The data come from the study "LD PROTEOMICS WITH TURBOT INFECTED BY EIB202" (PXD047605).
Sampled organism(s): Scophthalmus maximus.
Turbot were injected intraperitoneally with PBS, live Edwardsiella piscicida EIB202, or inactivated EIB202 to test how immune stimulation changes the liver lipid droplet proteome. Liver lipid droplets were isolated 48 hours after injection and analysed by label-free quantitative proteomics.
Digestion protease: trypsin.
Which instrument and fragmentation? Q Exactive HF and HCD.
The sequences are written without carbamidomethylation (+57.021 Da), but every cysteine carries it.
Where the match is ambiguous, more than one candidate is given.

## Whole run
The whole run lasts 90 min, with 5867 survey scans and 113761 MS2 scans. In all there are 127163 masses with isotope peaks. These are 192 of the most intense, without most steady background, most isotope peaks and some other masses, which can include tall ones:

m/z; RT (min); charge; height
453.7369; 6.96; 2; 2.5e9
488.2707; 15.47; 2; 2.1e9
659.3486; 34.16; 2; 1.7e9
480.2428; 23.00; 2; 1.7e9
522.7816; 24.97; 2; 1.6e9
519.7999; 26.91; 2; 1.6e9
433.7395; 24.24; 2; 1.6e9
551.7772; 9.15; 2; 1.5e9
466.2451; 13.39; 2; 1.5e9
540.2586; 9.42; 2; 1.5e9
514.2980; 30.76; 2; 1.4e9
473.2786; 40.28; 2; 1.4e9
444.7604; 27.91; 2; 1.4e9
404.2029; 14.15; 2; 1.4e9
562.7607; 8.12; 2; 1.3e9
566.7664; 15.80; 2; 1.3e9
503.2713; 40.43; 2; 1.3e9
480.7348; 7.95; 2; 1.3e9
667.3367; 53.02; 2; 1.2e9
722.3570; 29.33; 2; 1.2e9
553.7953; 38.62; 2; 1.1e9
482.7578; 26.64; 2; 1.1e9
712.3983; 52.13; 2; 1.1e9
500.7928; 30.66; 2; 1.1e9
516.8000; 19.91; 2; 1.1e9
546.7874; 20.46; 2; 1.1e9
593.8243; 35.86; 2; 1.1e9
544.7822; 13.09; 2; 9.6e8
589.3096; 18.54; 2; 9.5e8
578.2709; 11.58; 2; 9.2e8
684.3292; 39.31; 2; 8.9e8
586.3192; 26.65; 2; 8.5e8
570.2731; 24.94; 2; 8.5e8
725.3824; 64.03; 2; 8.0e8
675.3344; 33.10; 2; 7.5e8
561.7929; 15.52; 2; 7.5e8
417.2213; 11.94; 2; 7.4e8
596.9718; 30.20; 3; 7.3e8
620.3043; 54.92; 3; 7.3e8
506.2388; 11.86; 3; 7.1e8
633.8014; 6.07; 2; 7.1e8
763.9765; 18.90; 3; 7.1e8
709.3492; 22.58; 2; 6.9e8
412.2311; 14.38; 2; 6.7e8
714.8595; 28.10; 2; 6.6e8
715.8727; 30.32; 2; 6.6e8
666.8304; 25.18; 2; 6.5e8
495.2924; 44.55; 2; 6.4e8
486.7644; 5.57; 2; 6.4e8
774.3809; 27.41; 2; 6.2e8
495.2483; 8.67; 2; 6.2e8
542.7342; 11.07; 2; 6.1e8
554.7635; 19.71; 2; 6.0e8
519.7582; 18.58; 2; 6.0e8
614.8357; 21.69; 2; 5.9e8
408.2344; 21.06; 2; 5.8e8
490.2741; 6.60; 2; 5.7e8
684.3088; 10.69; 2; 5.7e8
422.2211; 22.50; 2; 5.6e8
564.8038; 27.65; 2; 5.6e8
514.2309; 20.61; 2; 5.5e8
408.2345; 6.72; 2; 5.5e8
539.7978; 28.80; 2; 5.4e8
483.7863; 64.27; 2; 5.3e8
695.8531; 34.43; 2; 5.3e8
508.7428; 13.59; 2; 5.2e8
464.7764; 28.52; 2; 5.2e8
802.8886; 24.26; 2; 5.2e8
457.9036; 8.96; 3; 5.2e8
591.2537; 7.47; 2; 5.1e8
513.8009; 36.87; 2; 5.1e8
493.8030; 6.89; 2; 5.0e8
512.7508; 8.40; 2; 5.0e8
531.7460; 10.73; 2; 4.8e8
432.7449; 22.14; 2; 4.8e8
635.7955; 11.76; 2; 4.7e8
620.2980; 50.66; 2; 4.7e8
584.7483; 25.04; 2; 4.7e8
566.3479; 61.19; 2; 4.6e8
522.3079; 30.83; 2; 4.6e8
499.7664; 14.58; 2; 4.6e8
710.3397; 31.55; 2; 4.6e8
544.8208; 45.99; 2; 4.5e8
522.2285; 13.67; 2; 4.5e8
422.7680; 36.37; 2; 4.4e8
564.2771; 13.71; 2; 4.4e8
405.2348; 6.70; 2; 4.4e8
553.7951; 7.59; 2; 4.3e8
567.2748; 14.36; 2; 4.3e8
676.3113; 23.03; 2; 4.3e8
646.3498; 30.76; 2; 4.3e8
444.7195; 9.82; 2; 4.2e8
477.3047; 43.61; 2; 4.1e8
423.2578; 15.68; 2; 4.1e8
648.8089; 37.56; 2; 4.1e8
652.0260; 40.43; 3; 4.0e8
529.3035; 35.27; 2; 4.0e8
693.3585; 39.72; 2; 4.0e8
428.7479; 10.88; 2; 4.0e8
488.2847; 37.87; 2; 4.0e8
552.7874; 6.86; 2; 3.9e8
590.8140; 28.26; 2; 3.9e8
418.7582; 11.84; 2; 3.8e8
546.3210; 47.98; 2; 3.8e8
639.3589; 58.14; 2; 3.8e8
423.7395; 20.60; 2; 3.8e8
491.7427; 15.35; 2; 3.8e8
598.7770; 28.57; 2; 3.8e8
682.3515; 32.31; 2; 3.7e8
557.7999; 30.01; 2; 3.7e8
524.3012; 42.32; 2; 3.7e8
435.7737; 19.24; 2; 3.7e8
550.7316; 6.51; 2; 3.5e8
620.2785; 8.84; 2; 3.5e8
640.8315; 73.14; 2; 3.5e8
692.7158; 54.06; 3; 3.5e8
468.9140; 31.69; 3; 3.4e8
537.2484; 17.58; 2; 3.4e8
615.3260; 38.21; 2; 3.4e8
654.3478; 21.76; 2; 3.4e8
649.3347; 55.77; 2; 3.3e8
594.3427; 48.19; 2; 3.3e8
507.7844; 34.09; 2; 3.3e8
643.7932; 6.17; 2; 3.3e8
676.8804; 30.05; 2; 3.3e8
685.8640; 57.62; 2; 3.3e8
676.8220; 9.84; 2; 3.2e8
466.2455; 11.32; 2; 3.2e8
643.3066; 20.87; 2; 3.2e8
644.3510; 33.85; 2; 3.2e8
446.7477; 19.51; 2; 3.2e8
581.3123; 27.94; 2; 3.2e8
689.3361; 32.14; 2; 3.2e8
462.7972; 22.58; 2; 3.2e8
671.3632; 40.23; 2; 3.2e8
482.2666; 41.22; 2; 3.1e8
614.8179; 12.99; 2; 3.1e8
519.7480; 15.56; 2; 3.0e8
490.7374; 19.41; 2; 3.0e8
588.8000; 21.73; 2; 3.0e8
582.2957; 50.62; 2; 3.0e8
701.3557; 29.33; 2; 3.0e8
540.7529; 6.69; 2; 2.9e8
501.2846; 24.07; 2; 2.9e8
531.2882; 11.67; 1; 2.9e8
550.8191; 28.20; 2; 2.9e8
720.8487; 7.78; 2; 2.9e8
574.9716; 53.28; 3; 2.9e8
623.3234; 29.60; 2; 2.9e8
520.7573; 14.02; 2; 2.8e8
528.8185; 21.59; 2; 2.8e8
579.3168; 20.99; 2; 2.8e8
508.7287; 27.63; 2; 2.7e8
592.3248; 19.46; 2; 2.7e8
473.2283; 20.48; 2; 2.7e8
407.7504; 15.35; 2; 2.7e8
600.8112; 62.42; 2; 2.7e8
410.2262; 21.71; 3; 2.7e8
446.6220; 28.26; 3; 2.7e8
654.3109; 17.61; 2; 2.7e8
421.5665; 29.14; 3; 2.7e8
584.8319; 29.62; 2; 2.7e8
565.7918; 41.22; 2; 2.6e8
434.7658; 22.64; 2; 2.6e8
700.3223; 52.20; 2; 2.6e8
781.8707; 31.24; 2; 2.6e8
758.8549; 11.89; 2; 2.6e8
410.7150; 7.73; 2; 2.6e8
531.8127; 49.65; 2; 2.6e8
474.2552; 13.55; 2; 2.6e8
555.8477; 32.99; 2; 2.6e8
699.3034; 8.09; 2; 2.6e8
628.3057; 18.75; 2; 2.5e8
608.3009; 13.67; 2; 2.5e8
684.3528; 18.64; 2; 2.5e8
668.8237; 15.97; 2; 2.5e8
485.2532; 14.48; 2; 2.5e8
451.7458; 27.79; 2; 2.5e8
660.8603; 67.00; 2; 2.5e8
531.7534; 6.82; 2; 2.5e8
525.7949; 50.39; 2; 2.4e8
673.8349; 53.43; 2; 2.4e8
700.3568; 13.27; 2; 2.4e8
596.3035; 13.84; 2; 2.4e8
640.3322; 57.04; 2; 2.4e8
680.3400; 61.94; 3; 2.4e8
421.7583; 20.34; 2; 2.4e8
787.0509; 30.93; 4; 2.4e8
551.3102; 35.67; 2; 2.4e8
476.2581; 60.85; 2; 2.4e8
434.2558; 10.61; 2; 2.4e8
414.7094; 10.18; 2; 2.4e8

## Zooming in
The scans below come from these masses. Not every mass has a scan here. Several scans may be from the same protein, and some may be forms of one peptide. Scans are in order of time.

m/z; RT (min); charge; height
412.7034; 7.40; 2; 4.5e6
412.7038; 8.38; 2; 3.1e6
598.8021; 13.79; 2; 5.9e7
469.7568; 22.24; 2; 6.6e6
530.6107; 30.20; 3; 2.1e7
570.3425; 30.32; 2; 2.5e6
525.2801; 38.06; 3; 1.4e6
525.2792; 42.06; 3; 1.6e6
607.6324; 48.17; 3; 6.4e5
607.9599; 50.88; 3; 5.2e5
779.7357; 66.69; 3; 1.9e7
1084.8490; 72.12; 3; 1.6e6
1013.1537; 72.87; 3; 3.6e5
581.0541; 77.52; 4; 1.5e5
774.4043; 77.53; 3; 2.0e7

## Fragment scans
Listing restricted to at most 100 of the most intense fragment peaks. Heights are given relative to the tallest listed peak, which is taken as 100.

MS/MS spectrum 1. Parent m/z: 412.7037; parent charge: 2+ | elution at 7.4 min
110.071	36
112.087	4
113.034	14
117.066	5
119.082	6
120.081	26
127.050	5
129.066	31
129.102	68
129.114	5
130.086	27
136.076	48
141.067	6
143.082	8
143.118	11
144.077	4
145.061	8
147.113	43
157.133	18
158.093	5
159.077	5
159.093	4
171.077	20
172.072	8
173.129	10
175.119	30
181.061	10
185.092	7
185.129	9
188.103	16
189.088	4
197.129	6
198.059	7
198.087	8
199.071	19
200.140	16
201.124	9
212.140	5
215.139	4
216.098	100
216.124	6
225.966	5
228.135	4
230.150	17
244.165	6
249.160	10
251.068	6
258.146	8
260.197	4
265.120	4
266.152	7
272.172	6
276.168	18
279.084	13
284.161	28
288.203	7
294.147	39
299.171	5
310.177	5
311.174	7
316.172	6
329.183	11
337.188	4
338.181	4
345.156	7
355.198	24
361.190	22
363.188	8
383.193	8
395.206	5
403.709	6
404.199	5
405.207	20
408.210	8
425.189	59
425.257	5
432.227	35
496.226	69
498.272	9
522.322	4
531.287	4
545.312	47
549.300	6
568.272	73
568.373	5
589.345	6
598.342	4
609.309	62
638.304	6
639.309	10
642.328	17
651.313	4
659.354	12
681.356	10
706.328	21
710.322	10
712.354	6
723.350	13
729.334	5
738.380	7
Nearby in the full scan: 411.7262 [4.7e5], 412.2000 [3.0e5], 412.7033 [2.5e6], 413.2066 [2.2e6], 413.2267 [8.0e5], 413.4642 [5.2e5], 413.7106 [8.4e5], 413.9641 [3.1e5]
Peak identities:
y1	147.11
y2	294.15
y3	425.19
y4	496.23
y5	609.31
y6	723.35
b2	216.10
b3	329.18
y1-H2O	129.10
y1-NH3	130.09
y2-CH4SO	230.15
y3-CH4SO	361.19
y4-CH4SO	432.23
y5-CH4SO	545.31
y6-CH4SO	659.35
y6-NH3	706.33
b2-H2O	198.09
b2-NH3	199.07
b3-H2O	311.17
b4-NH3	383.19
a2	188.10
internal NLA	299.17
internal LAM	316.17
Best hit: TNLAMM(ox)K
Confidence: firm, 98%

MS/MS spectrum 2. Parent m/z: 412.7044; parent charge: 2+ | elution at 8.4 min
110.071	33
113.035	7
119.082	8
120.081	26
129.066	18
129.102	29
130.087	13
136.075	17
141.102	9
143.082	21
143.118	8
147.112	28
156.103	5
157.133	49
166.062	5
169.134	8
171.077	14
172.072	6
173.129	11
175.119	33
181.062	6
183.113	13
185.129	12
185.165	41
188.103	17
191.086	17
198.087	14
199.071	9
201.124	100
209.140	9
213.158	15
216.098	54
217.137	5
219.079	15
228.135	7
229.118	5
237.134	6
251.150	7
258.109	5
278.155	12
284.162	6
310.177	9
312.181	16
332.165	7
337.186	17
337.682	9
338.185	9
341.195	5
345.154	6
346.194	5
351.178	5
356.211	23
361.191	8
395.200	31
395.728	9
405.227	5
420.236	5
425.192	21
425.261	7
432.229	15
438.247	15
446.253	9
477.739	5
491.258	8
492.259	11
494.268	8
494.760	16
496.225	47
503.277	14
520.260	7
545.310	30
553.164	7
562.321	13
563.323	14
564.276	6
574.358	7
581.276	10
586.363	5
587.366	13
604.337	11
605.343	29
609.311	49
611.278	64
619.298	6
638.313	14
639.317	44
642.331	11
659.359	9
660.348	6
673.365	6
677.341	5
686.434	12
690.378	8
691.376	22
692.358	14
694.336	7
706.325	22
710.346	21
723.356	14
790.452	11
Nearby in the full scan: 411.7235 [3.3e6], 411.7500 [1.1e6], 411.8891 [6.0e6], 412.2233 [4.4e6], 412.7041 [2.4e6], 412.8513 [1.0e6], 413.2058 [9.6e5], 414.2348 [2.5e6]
Same precursor as scan 1. A modification may sit on another residue here, which would move the fragments between the two sites. Shared peaks include that scan's b2, y1, y3, y4, y5 and y6.
Peak identities:
y1	147.11
y2	278.16
y3	425.19
y4	496.23
y5	609.31
y6	723.36
b2	216.10
y1-H2O	129.10
y1-NH3	130.09
y3-CH4SO	361.19
y4-CH4SO	432.23
y5-CH4SO	545.31
y6-CH4SO	659.36
y6-NH3	706.33
b2-H2O	198.09
b2-NH3	199.07
a2	188.10
Best hit: TNLAM(ox)MK
Confidence: good, 95%

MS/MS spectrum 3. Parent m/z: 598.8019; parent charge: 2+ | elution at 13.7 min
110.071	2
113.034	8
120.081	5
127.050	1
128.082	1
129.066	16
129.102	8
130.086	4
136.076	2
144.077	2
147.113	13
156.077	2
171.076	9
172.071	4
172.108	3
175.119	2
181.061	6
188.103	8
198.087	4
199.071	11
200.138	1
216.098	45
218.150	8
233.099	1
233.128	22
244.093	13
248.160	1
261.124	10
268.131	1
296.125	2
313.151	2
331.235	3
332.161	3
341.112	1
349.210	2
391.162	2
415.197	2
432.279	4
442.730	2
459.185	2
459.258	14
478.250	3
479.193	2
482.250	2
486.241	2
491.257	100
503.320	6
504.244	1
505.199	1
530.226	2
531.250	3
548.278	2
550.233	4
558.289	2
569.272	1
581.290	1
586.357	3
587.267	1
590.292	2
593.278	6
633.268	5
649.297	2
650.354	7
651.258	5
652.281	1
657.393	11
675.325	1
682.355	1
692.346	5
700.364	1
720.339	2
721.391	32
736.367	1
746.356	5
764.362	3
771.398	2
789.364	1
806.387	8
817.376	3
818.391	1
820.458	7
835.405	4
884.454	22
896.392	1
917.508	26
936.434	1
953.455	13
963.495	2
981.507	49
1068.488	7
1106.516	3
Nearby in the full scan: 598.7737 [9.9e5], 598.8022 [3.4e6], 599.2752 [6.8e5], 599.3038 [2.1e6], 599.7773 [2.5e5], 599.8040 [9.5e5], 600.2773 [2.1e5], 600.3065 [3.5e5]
Peak identities:
y1	147.11
y2	218.15
y3	331.24
y4	432.28
y5	503.32
y6	650.35
y7	721.39
y8	884.45
y8(2+)	442.73
y9	981.51
y9(2+)	491.26
y10(2+)	548.28
b2	216.10
b3	313.15
y1-H2O	129.10
y1-NH3	130.09
y2-H2O	200.14
y6-CH4SO	586.36
y7-CH4SO	657.39
y8-CH4SO	820.46
y9-CH4SO	917.51
y9-H2O	963.50
y9-CH4SO(2+)	459.26
y9-H2O(2+)	482.25
b2-H2O	198.09
b2-NH3	199.07
b3-NH3	296.13
b4-NH3	459.19
b5-NH3	530.23
a2	188.10
prec-NH3(2+)	590.29
internal PY-CO	233.13
internal PY	261.12
internal PYA	332.16
internal AM(ox)AT	391.16
internal PYAM(ox)	479.19
internal PYAM(ox)A	550.23
imm Y	136.08
Best hit: TNPYAM(ox)ATIAK
Confidence: firm, 99%

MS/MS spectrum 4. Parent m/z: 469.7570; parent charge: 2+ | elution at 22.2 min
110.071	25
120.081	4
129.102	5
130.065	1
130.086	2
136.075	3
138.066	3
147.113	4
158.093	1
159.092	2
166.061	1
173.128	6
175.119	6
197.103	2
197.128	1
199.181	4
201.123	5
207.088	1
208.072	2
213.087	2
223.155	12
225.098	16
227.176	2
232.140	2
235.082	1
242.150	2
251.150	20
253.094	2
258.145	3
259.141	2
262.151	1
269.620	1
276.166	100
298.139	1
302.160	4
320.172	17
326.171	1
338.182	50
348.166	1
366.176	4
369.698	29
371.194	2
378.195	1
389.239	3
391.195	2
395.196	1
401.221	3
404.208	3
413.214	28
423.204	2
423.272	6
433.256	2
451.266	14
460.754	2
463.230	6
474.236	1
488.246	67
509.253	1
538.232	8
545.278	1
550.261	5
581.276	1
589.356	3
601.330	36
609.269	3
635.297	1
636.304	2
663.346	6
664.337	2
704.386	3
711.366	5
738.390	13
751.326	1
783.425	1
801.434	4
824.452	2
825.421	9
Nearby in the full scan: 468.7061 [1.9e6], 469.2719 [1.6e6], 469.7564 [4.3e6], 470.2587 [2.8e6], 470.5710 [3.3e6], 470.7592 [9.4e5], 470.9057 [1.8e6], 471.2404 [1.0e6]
Peak identities:
y1	175.12
y2	276.17
y3	391.20
y4	488.25
y5	601.33
y6	738.39
y6(2+)	369.70
y7	825.42
y7(2+)	413.21
b2	201.12
b3	338.18
b4	451.27
b6	663.35
y1-NH3	158.09
y2-NH3	259.14
y7-H2O(2+)	404.21
b3-H2O	320.17
b4-H2O	433.26
a2	173.13
a4	423.27
prec-H2O(2+)	460.75
internal SH-CO	197.10
internal SH-H2O	207.09
internal PD	213.09
internal HL-CO	223.16
internal SH	225.10
internal HL	251.15
internal LPD	326.17
internal HLPD	463.23
imm H	110.07
Best hit: ISHLPDTR
Confidence: firm, 99%

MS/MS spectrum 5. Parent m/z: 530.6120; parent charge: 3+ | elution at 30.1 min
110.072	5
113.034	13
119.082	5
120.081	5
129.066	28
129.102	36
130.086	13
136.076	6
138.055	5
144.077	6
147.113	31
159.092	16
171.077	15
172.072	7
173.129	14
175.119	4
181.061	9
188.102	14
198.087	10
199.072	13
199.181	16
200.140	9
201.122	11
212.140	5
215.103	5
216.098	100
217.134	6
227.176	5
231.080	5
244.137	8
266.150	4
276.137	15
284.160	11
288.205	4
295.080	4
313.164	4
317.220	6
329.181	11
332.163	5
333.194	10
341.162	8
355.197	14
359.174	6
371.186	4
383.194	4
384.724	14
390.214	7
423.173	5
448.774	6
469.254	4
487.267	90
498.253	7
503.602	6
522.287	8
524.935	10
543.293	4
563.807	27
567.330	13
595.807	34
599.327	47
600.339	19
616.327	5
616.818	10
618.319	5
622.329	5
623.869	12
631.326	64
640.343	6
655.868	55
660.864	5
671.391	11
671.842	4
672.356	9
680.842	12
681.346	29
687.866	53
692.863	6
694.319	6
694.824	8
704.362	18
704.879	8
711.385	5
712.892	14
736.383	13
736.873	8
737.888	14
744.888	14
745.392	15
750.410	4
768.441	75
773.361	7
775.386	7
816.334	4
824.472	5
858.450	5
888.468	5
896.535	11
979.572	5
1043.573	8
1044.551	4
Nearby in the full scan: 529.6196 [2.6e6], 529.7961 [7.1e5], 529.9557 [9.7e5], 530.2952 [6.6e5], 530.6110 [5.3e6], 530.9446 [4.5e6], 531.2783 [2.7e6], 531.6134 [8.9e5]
Compared with scan 2, the neutral mass is about 765.42 Da heavier. The peaks in common include scan 2's b2 and y1. Moved by the same mass: scan 2's y2 to 1043.57 (y9 here).
Peak identities:
y1	147.11
y2	333.19
y3	390.21
y4	487.27
y4(2+)	244.14
y6	671.39
y7	768.44
y7(2+)	384.72
y8	896.54
y8(2+)	448.77
y9	1043.57
y9(2+)	522.29
y10(2+)	595.81
y11(2+)	631.33
y12(2+)	687.87
y13(2+)	744.89
b2	216.10
b3	329.18
y1-H2O	129.10
y1-NH3	130.09
y4-H2O	469.25
y9-CH4SO	979.57
y10-CH4SO(2+)	563.81
y11-CH4SO(2+)	599.33
y12-CH4SO(2+)	655.87
y13-CH4SO(2+)	712.89
y13-NH3(2+)	736.38
b2-H2O	198.09
b2-NH3	199.07
b4-NH3	383.19
a2	188.10
prec-NH3(3+)	524.94
internal M(ox)K	276.14
internal M(ox)M(ox)	295.08
internal LAM(ox)	332.16
internal PGW	341.16
internal M(ox)M(ox)K	423.17
imm W	159.09
y13(2+) isotope	745.39
Best hit: TNLAM(ox)M(ox)KPALPGWK
Confidence: firm, 99%

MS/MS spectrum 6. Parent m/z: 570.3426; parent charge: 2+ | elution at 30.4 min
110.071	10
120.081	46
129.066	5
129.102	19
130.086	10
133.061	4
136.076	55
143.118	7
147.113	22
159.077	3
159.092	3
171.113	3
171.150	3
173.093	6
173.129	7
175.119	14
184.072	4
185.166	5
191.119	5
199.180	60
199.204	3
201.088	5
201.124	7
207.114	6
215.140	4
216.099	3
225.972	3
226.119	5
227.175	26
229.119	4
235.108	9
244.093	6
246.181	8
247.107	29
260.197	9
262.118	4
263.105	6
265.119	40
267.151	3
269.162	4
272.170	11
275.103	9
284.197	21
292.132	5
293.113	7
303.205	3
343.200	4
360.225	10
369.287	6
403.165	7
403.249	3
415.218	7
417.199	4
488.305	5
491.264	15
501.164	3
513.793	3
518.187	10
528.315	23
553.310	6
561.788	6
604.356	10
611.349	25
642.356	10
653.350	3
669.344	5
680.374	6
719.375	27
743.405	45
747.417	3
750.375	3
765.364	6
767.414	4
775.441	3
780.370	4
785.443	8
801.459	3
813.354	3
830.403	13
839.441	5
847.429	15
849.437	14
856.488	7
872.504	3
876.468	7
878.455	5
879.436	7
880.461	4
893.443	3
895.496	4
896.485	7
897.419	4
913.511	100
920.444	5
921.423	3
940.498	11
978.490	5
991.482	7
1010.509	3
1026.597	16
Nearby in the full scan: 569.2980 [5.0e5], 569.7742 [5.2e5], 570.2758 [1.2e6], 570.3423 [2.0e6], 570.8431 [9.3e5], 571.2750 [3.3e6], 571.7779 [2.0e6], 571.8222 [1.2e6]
Peak identities:
y1	147.11
y2	246.18
y3	303.21
y5	528.32
y6	642.36
y7	743.41
y8	856.49
y9	913.51
y10	1026.60
b2	227.18
b3	284.20
y1-H2O	129.10
y1-NH3	130.09
y9-H2O	895.50
y9-NH3	896.49
a2	199.18
Best hit: ILGITNPQGVK
Confidence: firm, 99%

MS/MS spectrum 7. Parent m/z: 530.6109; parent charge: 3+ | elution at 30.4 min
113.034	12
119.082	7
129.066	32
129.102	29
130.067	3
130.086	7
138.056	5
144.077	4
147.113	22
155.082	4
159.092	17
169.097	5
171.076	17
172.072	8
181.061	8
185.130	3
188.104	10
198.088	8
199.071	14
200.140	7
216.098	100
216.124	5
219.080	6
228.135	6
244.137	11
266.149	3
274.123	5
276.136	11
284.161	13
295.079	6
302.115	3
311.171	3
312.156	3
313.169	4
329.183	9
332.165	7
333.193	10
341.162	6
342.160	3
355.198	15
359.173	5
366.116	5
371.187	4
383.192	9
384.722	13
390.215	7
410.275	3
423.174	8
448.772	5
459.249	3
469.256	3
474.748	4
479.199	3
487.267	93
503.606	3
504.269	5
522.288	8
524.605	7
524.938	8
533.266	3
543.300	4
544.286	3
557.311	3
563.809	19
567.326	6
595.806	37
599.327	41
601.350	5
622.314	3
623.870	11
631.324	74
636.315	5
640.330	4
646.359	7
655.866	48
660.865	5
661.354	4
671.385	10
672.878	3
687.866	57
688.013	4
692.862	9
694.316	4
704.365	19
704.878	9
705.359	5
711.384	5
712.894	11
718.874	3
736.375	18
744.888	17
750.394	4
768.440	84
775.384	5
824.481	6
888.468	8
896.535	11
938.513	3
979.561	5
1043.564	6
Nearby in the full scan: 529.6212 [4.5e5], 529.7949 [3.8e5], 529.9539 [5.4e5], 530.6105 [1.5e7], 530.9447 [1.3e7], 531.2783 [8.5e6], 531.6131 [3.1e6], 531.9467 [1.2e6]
The same precursor as scan 5 and at about the same time. The peaks in common include scan 5's y8, y8(2+), y9, y9(2+), y10(2+), y11(2+), y12(2+) and y13(2+).
Peak identities:
y1	147.11
y2	333.19
y3	390.22
y4	487.27
y4(2+)	244.14
y6	671.39
y7	768.44
y7(2+)	384.72
y8	896.54
y8(2+)	448.77
y9	1043.56
y9(2+)	522.29
y10(2+)	595.81
y11(2+)	631.32
y12(2+)	687.87
y13(2+)	744.89
b2	216.10
b3	329.18
y1-H2O	129.10
y1-NH3	130.09
y4-H2O	469.26
y10-CH4SO(2+)	563.81
y11-CH4SO(2+)	599.33
y12-CH4SO(2+)	655.87
y13-NH3(2+)	736.38
b2-H2O	198.09
b2-NH3	199.07
b3-H2O	311.17
b3-NH3	312.16
b4-NH3	383.19
a2	188.10
prec-H2O(3+)	524.61
prec-NH3(3+)	524.94
internal PG	155.08
internal PA	169.10
internal LA	185.13
internal NL-CO	200.14
internal AM(ox)	219.08
internal NL	228.14
internal M(ox)K	276.14
internal M(ox)M(ox)	295.08
internal LAM(ox)	332.17
internal PGW	341.16
internal AM(ox)M(ox)	366.12
internal KPAL	410.28
internal M(ox)M(ox)K	423.17
internal LAM(ox)M(ox)	479.20
imm W	159.09
Best hit: TNLAM(ox)M(ox)KPALPGWK
Confidence: firm, 99%

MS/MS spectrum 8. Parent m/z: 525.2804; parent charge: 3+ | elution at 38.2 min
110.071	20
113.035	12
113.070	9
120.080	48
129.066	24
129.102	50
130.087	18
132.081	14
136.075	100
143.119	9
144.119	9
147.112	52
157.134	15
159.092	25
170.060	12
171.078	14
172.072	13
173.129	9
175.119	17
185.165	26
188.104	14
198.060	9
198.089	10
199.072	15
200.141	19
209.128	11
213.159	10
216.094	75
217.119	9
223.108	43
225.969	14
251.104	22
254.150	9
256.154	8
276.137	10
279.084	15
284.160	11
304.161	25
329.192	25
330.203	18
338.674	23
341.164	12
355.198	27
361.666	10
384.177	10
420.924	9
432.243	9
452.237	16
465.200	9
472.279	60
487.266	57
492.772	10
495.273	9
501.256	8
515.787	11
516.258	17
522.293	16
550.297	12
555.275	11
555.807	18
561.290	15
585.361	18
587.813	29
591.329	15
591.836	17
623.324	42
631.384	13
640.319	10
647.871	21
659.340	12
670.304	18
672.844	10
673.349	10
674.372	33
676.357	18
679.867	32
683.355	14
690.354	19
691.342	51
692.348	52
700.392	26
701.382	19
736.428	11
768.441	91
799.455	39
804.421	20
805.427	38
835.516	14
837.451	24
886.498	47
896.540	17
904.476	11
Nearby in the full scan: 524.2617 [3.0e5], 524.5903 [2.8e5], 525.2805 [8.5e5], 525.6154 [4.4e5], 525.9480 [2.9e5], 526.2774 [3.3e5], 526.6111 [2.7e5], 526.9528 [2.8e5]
Compared with scan 7, the neutral mass is about 15.99 Da lighter. Shared peaks include that scan's b2, y1, y4, y7, y8 and y9(2+). Shifted by that mass, divided by the ion's charge: that scan's y10(2+) to 587.81, y11(2+) to 623.32, y12(2+) to 679.87.
Peak identities:
y1	147.11
y4	487.27
y7	768.44
y8	896.54
y9(2+)	522.29
y10(2+)	587.81
y11(2+)	623.32
y12(2+)	679.87
b2	216.09
y1-H2O	129.10
y1-NH3	130.09
y10-CH4SO(2+)	555.81
y11-CH4SO(2+)	591.33
y12-CH4SO(2+)	647.87
b2-H2O	198.09
b2-NH3	199.07
a2	188.10
imm W	159.09
y11-CH4SO(2+) isotope	591.84
Best hit: TNLAMM(ox)KPALPGWK
Confidence: fair, 70%
Alternative assignments: TNLAM(ox)MKPALPGWK, speculative, 25%
Looks chimeric with: YSVDIPLDK (2+), giving b2 251.10, b4 465.20, y4 472.28, y5 585.36, y6 700.39, y7 799.46

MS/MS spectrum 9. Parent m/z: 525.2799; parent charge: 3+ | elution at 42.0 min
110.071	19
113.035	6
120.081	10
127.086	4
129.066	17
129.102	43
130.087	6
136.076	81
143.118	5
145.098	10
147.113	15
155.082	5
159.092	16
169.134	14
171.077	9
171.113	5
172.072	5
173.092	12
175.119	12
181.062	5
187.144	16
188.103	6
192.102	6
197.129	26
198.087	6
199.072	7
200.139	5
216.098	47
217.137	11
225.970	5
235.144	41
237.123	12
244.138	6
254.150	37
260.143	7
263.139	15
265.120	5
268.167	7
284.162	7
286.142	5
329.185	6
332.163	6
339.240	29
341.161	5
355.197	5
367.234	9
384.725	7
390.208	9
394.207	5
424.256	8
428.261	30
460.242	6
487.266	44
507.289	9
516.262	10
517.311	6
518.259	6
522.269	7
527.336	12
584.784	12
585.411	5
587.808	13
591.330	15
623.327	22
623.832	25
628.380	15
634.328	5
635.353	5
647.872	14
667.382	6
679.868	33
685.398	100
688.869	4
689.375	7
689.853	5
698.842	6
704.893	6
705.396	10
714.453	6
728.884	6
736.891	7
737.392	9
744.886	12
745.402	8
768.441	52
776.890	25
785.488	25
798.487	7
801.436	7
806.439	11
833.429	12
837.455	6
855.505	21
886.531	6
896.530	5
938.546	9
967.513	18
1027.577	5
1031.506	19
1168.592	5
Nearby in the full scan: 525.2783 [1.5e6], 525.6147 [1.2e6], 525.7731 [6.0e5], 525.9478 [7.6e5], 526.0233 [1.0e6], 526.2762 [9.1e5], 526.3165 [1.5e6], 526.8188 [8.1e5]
Against scan 7, this peptide measures about 15.99 Da lighter. Recurring here: scan 7's b3, y1, y3, y4, y4(2+), y7, y7(2+) and y8. Moved by the same mass, divided by the ion's charge: that scan's y9 to 1027.58, y10(2+) to 587.81, y11(2+) to 623.33, y12(2+) to 679.87, y13(2+) to 736.89.
Peak identities:
y1	147.11
y3	390.21
y4	487.27
y4(2+)	244.14
y7	768.44
y7(2+)	384.73
y8	896.53
y9	1027.58
y10(2+)	587.81
y11(2+)	623.33
y12(2+)	679.87
y13(2+)	736.89
b2	216.10
b3	329.19
y1-H2O	129.10
y1-NH3	130.09
y11-CH4SO(2+)	591.33
y12-CH4SO(2+)	647.87
y13-CH4SO(2+)	704.89
b2-H2O	198.09
b2-NH3	199.07
a2	188.10
internal LPG	268.17
internal LAM(ox)	332.16
internal PGW	341.16
imm W	159.09
y11(2+) isotope	623.83
y13-CH4SO(2+) isotope	705.40
y13(2+) isotope	737.39
Best hit: TNLAM(ox)MKPALPGWK
Confidence: good, 90%
Alternative assignments: TNLAMM(ox)KPALPGWK, speculative, 10%

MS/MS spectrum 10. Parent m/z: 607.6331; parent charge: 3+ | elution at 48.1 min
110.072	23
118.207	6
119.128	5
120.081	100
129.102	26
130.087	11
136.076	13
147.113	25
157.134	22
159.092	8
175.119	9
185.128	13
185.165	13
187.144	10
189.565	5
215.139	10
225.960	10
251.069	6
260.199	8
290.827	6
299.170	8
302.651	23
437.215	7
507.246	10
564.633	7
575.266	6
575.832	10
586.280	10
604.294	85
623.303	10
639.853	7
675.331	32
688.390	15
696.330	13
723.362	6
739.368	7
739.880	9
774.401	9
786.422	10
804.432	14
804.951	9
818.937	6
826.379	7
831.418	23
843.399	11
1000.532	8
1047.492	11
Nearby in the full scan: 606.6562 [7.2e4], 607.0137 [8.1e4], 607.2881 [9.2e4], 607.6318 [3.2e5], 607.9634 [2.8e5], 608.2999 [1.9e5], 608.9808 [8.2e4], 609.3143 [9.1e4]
Peak identities:
y1	147.11
y5	507.25
y6	604.29
y6(2+)	302.65
y7	675.33
y8	774.40
y9	831.42
b2	185.13
b3	299.17
b7	696.33
b8	843.40
b10	1047.49
y1-H2O	129.10
y1-NH3	130.09
y6-H2O	586.28
b8-NH3	826.38
a2	157.13
imm F	120.08
Best hit: AINPENGFFGVAPGTSDK
Confidence: firm, 99%

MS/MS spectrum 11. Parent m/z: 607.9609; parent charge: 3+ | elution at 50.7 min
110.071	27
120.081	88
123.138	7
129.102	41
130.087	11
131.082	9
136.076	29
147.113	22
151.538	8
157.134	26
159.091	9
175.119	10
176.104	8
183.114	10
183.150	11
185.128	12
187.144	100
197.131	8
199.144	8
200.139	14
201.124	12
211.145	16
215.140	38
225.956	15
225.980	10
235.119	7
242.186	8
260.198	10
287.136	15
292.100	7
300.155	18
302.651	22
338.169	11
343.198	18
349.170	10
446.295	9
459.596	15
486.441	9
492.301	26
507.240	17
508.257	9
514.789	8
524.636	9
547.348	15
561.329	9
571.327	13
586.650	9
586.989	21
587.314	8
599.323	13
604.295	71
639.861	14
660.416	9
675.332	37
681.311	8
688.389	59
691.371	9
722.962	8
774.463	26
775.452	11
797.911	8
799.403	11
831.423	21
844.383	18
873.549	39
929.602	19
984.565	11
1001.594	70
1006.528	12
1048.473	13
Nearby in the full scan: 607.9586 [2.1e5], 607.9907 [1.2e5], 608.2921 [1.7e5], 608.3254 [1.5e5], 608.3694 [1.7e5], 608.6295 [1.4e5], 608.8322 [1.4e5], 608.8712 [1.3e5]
Compared with scan 10, this peptide measures about 0.98 Da heavier. The peaks in common include scan 10's b2, y1, y5, y6, y6(2+), y7 and y9. Shifted by that mass: that scan's b3 to 300.16, b8 to 844.38, b10 to 1048.47.
Peak identities:
y1	147.11
y3	349.17
y5	507.24
y6	604.30
y6(2+)	302.65
y7	675.33
y7(2+)	338.17
y9	831.42
b2	185.13
b3	300.16
b8	844.38
b10	1048.47
y1-H2O	129.10
y1-NH3	130.09
a2	157.13
imm F	120.08
Best hit: AIN(deam)PENGFFGVAPGTSDK
Confidence: fair, 80%
Alternative assignments: AINPEN(deam)GFFGVAPGTSDK, speculative, 20%

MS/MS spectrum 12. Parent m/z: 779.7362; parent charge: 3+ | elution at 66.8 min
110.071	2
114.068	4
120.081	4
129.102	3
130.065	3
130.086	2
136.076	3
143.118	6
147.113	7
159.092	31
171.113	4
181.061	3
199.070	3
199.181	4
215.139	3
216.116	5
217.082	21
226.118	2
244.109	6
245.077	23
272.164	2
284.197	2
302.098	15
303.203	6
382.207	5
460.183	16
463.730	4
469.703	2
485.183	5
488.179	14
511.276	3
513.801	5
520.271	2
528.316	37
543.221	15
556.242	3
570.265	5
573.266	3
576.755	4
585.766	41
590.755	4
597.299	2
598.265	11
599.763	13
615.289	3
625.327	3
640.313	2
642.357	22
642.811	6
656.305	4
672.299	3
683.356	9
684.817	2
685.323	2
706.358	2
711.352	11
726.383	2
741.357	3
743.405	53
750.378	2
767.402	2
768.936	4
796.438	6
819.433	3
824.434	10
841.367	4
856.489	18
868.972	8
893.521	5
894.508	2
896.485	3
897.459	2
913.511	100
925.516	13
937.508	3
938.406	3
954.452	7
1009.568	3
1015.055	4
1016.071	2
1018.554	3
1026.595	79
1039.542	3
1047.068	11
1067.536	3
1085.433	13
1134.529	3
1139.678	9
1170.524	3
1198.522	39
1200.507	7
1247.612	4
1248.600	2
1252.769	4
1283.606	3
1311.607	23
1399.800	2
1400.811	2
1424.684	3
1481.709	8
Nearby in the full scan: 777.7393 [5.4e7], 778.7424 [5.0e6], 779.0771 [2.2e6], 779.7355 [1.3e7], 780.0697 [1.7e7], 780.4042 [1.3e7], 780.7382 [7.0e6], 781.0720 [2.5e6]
Against scan 6, this peptide measures about 1197.52 Da heavier. Shared peaks include that scan's y1, y3, y5, y6, y7, y8, y9 and y10. Moved by the same mass: scan 6's b2 to 1424.68 (b12 here), b3 to 1481.71 (b13 here).
Peak identities:
y1	147.11
y3	303.20
y5	528.32
y6	642.36
y7	743.41
y8	856.49
y9	913.51
y10	1026.60
y10(2+)	513.80
y11	1139.68
y12	1252.77
y13	1399.80
y14(2+)	768.94
y16(2+)	868.97
y17(2+)	925.52
y18(2+)	1018.55
y19(2+)	1047.07
b2	245.08
b3	302.10
b4	488.18
b6	672.30
b8	938.41
b8(2+)	469.70
b9	1085.43
b9(2+)	543.22
b10	1198.52
b10(2+)	599.76
b11	1311.61
b11(2+)	656.31
b12	1424.68
b13	1481.71
b13(2+)	741.36
y1-H2O	129.10
y1-NH3	130.09
y6-NH3	625.33
y7-NH3	726.38
y9-NH3	896.49
y10-NH3	1009.57
y17-CH4SO(2+)	893.52
b10-CH4SO	1134.53
b10-H2O(2+)	590.76
b11-CH4SO	1247.61
a2	217.08
a4	460.18
a10	1170.52
a11	1283.61
internal LG-CO	143.12
internal LG	171.11
internal IT	215.14
internal PQ	226.12
internal GW	244.11
internal ILG	284.20
internal PQGV	382.21
internal AEHM(ox)	485.18
imm H	110.07
imm W	159.09
y13 isotope	1400.81
Best hit: DEGWLAEHM(ox)LILGITNPQGVK
Confidence: firm, 99%

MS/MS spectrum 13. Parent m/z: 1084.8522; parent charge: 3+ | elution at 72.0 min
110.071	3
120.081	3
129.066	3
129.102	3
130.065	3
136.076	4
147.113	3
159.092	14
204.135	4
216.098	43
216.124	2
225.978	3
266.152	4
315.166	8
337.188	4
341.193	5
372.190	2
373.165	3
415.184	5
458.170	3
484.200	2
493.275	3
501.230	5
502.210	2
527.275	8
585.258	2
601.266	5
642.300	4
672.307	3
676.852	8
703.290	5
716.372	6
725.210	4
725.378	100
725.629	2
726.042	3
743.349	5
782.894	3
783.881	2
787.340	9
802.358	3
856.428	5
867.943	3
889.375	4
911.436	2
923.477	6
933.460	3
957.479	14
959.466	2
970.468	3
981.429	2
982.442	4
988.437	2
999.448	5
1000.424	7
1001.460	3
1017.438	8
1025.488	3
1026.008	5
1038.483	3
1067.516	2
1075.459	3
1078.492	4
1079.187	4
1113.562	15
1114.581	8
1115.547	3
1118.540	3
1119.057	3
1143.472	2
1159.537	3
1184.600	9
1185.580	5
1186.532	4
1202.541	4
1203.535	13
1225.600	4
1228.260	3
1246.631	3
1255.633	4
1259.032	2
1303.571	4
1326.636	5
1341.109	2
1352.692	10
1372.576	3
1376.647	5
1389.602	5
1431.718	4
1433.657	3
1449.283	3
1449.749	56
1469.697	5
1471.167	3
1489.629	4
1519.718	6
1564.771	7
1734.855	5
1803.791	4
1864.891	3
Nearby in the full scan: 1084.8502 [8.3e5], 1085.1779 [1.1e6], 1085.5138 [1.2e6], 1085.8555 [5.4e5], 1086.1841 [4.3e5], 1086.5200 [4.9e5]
Peak identities:
y1	147.11
y2	204.14
y3	341.19
y4	527.28
y5	642.30
y6	743.35
y7	856.43
y8	957.48
y10	1113.56
y11	1184.60
y12	1255.63
y13	1352.69
y13(2+)	676.85
y14	1449.75
y14(2+)	725.38
y15	1564.77
y15(2+)	782.89
y17	1734.86
y17(2+)	867.94
y19(2+)	1025.49
y20(2+)	1118.54
y26(2+)	1376.65
y28(2+)	1469.70
b2	216.10
b3	315.17
b4	372.19
b5	501.23
b11	1017.44
b12	1203.54
b13	1389.60
b17	1803.79
y1-H2O	129.10
y14-H2O	1431.72
y14-H2O(2+)	716.37
y18-H2O(2+)	923.48
b5-NH3	484.20
b6-NH3	585.26
b11-H2O	999.45
b11-NH3	1000.42
b13-NH3	1372.58
prec-NH3(3+)	1079.19
internal AG	129.07
internal PPA	266.15
internal PPAA	337.19
internal WW	373.17
internal EGLD	415.18
internal PPAAGV	493.28
internal WWE	502.21
imm H	110.07
imm W	159.09
Best hit: TNVGETSDGGVWWEGLDPPAAGVTLTDWHGK
Confidence: firm, 99%

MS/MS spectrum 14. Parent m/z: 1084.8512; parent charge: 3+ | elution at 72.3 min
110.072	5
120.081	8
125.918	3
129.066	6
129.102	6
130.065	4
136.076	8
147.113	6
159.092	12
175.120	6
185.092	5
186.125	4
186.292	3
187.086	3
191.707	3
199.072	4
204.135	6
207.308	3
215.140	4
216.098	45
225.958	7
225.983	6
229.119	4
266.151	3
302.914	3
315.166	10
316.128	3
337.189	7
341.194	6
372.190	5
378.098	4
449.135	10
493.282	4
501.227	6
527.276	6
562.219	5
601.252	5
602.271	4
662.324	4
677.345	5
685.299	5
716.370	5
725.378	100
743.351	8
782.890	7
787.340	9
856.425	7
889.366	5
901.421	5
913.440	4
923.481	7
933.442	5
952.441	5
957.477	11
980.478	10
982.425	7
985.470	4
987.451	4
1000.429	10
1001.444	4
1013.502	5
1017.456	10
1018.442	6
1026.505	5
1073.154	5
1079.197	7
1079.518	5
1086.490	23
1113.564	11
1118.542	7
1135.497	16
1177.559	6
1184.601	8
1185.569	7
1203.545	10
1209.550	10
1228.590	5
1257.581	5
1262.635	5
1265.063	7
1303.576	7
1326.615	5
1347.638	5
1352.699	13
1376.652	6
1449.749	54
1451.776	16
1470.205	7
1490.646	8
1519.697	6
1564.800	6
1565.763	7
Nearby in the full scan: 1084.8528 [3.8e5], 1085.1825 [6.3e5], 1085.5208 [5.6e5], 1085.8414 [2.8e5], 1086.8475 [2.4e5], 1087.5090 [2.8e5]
The same precursor as scan 13 and at about the same time. Shared peaks include scan 13's y11, y13, y14, y14(2+), y15, y15(2+), y20(2+) and y26(2+).
Peak identities:
y1	147.11
y2	204.14
y3	341.19
y4	527.28
y6	743.35
y7	856.43
y8	957.48
y10	1113.56
y11	1184.60
y13	1352.70
y14	1449.75
y14(2+)	725.38
y15	1564.80
y15(2+)	782.89
y20(2+)	1118.54
y26(2+)	1376.65
b2	216.10
b3	315.17
b4	372.19
b5	501.23
b6	602.27
b11	1017.46
b12	1203.55
y1-H2O	129.10
y2-H2O	186.13
y14-H2O(2+)	716.37
b2-NH3	199.07
b11-NH3	1000.43
internal AG	129.07
internal TL	215.14
internal LD	229.12
internal PPA	266.15
internal WE	316.13
internal PPAA	337.19
imm H	110.07
imm W	159.09
Best hit: TNVGETSDGGVWWEGLDPPAAGVTLTDWHGK
Confidence: firm, 99%

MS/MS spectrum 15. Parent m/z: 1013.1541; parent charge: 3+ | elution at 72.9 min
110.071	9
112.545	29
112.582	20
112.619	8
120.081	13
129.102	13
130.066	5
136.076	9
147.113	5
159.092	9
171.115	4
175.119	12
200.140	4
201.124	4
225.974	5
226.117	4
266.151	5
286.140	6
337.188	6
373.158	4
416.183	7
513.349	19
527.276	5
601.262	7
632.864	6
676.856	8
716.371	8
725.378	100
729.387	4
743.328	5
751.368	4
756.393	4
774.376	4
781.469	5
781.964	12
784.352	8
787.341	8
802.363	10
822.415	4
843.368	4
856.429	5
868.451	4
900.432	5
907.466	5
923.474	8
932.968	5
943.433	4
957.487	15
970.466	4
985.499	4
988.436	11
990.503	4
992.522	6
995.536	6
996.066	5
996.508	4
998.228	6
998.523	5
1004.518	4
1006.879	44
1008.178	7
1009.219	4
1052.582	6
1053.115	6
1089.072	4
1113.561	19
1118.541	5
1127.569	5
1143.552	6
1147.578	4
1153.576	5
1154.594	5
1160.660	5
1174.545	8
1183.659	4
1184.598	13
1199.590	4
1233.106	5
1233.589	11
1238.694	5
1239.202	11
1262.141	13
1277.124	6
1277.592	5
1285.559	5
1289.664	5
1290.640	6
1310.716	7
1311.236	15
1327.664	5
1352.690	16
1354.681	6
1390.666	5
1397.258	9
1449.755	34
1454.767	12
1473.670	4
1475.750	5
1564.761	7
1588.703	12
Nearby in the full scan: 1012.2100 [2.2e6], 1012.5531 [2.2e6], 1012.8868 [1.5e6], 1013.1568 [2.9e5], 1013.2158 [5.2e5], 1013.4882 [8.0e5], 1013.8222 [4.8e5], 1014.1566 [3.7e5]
Compared with scan 14, the neutral mass is about 215.09 Da lighter. Recurring here: that scan's y7, y8, y10, y11, y13, y14, y14(2+) and y20(2+). Shifted by that mass: scan 14's b5 to 286.14 (b3 here), b11 to 802.36 (b9 here), b12 to 988.44 (b10 here).
Peak identities:
y1	147.11
y4	527.28
y7	856.43
y8	957.49
y10	1113.56
y11	1184.60
y13	1352.69
y13(2+)	676.86
y14	1449.76
y14(2+)	725.38
y15	1564.76
y20(2+)	1118.54
b3	286.14
b9	802.36
b10	988.44
b14	1473.67
b15	1588.70
y14-H2O(2+)	716.37
y15-NH3(2+)	774.38
y18-H2O(2+)	923.47
b9-H2O	784.35
b12-H2O	1285.56
a2	129.10
internal PPA	266.15
internal PPAA	337.19
imm H	110.07
imm W	159.09
Best hit: VGETSDGGVWWEGLDPPAAGVTLTDWHGK
Confidence: good, 90%

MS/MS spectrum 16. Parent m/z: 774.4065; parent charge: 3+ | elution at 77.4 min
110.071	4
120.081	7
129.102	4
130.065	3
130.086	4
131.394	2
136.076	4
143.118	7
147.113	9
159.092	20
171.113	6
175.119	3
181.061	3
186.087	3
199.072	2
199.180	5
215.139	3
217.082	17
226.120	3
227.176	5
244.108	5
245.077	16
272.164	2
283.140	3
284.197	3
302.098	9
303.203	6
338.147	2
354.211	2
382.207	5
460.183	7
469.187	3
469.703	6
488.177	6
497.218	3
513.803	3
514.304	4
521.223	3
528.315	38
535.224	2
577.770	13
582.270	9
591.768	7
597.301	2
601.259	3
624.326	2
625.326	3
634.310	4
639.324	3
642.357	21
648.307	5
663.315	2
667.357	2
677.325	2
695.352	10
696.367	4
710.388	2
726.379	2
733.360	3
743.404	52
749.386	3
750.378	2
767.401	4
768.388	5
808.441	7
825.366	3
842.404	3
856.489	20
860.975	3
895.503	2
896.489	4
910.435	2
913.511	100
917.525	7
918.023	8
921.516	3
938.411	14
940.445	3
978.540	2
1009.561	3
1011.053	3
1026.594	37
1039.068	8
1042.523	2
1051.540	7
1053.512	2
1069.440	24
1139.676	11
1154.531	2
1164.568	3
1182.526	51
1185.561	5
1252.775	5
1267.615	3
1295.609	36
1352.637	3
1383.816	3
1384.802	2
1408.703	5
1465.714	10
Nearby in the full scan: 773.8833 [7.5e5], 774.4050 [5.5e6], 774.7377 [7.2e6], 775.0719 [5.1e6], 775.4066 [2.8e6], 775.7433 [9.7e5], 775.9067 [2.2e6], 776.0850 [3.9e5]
Against scan 12, this peptide measures about 15.99 Da lighter. Recurring here: scan 12's y5, y6, y7, y8, y9, y10, y10(2+) and y11. Moved by the same mass, divided by the ion's charge: that scan's b9 to 1069.44, b9(2+) to 535.22, b10 to 1182.53, b10(2+) to 591.77, b11 to 1295.61.
Peak identities:
y1	147.11
y3	303.20
y5	528.32
y6	642.36
y7	743.40
y8	856.49
y9	913.51
y10	1026.59
y10(2+)	513.80
y11	1139.68
y16(2+)	860.98
y17(2+)	917.53
y19(2+)	1039.07
b2	245.08
b3	302.10
b4	488.18
b5	601.26
b8(2+)	469.70
b9	1069.44
b9(2+)	535.22
b10	1182.53
b10(2+)	591.77
b11	1295.61
b11(2+)	648.31
b12	1408.70
b13	1465.71
b13(2+)	733.36
y1-H2O	129.10
y1-NH3	130.09
y6-NH3	625.33
y7-NH3	726.38
y9-H2O	895.50
y9-NH3	896.49
y10-NH3	1009.56
a2	217.08
a4	460.18
a10	1154.53
a11	1267.62
internal LG-CO	143.12
internal LG	171.11
internal QG	186.09
internal LI-CO	199.18
internal IT	215.14
internal PQ	226.12
internal LI	227.18
internal GW	244.11
internal PQG	283.14
internal ILG	284.20
internal AEH	338.15
internal PQGV	382.21
internal AEHM	469.19
imm H	110.07
imm W	159.09
y10(2+) isotope	514.30
y17(2+) isotope	918.02
Best hit: DEGWLAEHMLILGITNPQGVK
Confidence: firm, 99%

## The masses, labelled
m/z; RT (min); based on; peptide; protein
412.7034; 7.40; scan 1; TNLAMM(ox)K; phosphoenolpyruvate carboxykinase (GTP) (T1RKJ4)
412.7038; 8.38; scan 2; TNLAM(ox)MK; phosphoenolpyruvate carboxykinase (GTP) (T1RKJ4)
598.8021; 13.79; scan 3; TNPYAM(ox)ATIAK; phosphoenolpyruvate carboxykinase (GTP) (T1RKJ4)
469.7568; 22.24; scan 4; ISHLPDTR; phosphoenolpyruvate carboxykinase (GTP) (T1RKJ4)
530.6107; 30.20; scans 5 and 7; TNLAM(ox)M(ox)KPALPGWK; phosphoenolpyruvate carboxykinase (GTP) (T1RKJ4)
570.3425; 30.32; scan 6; ILGITNPQGVK; phosphoenolpyruvate carboxykinase (GTP) (T1RKJ4)
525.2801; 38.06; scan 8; TNLAMM(ox)KPALPGWK (site uncertain); phosphoenolpyruvate carboxykinase (GTP) (T1RKJ4)
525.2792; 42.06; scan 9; TNLAM(ox)MKPALPGWK (site uncertain); phosphoenolpyruvate carboxykinase (GTP) (T1RKJ4)
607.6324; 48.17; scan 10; AINPENGFFGVAPGTSDK; phosphoenolpyruvate carboxykinase (GTP) (T1RKJ4)
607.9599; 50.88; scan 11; AIN(deam)PENGFFGVAPGTSDK (site uncertain); phosphoenolpyruvate carboxykinase (GTP) (T1RKJ4)
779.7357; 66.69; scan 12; DEGWLAEHM(ox)LILGITNPQGVK; phosphoenolpyruvate carboxykinase (GTP) (T1RKJ4)
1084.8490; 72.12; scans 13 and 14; TNVGETSDGGVWWEGLDPPAAGVTLTDWHGK; phosphoenolpyruvate carboxykinase (GTP) (T1RKJ4)
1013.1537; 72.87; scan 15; VGETSDGGVWWEGLDPPAAGVTLTDWHGK; phosphoenolpyruvate carboxykinase (GTP) (T1RKJ4)
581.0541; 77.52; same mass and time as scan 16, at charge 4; DEGWLAEHMLILGITNPQGVK; phosphoenolpyruvate carboxykinase (GTP) (T1RKJ4)
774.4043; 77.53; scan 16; DEGWLAEHMLILGITNPQGVK; phosphoenolpyruvate carboxykinase (GTP) (T1RKJ4)

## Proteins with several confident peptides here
- Scans 1, 2, 3, 4, 5, 6, 7, 8, 9, 10, 11, 12, 13, 14, 15 and 16: 9 peptides of phosphoenolpyruvate carboxykinase (GTP) (T1RKJ4). These scans cover residues 228-235, 266-286, 300-313, 334-362 and 367-397 of its 635 residues.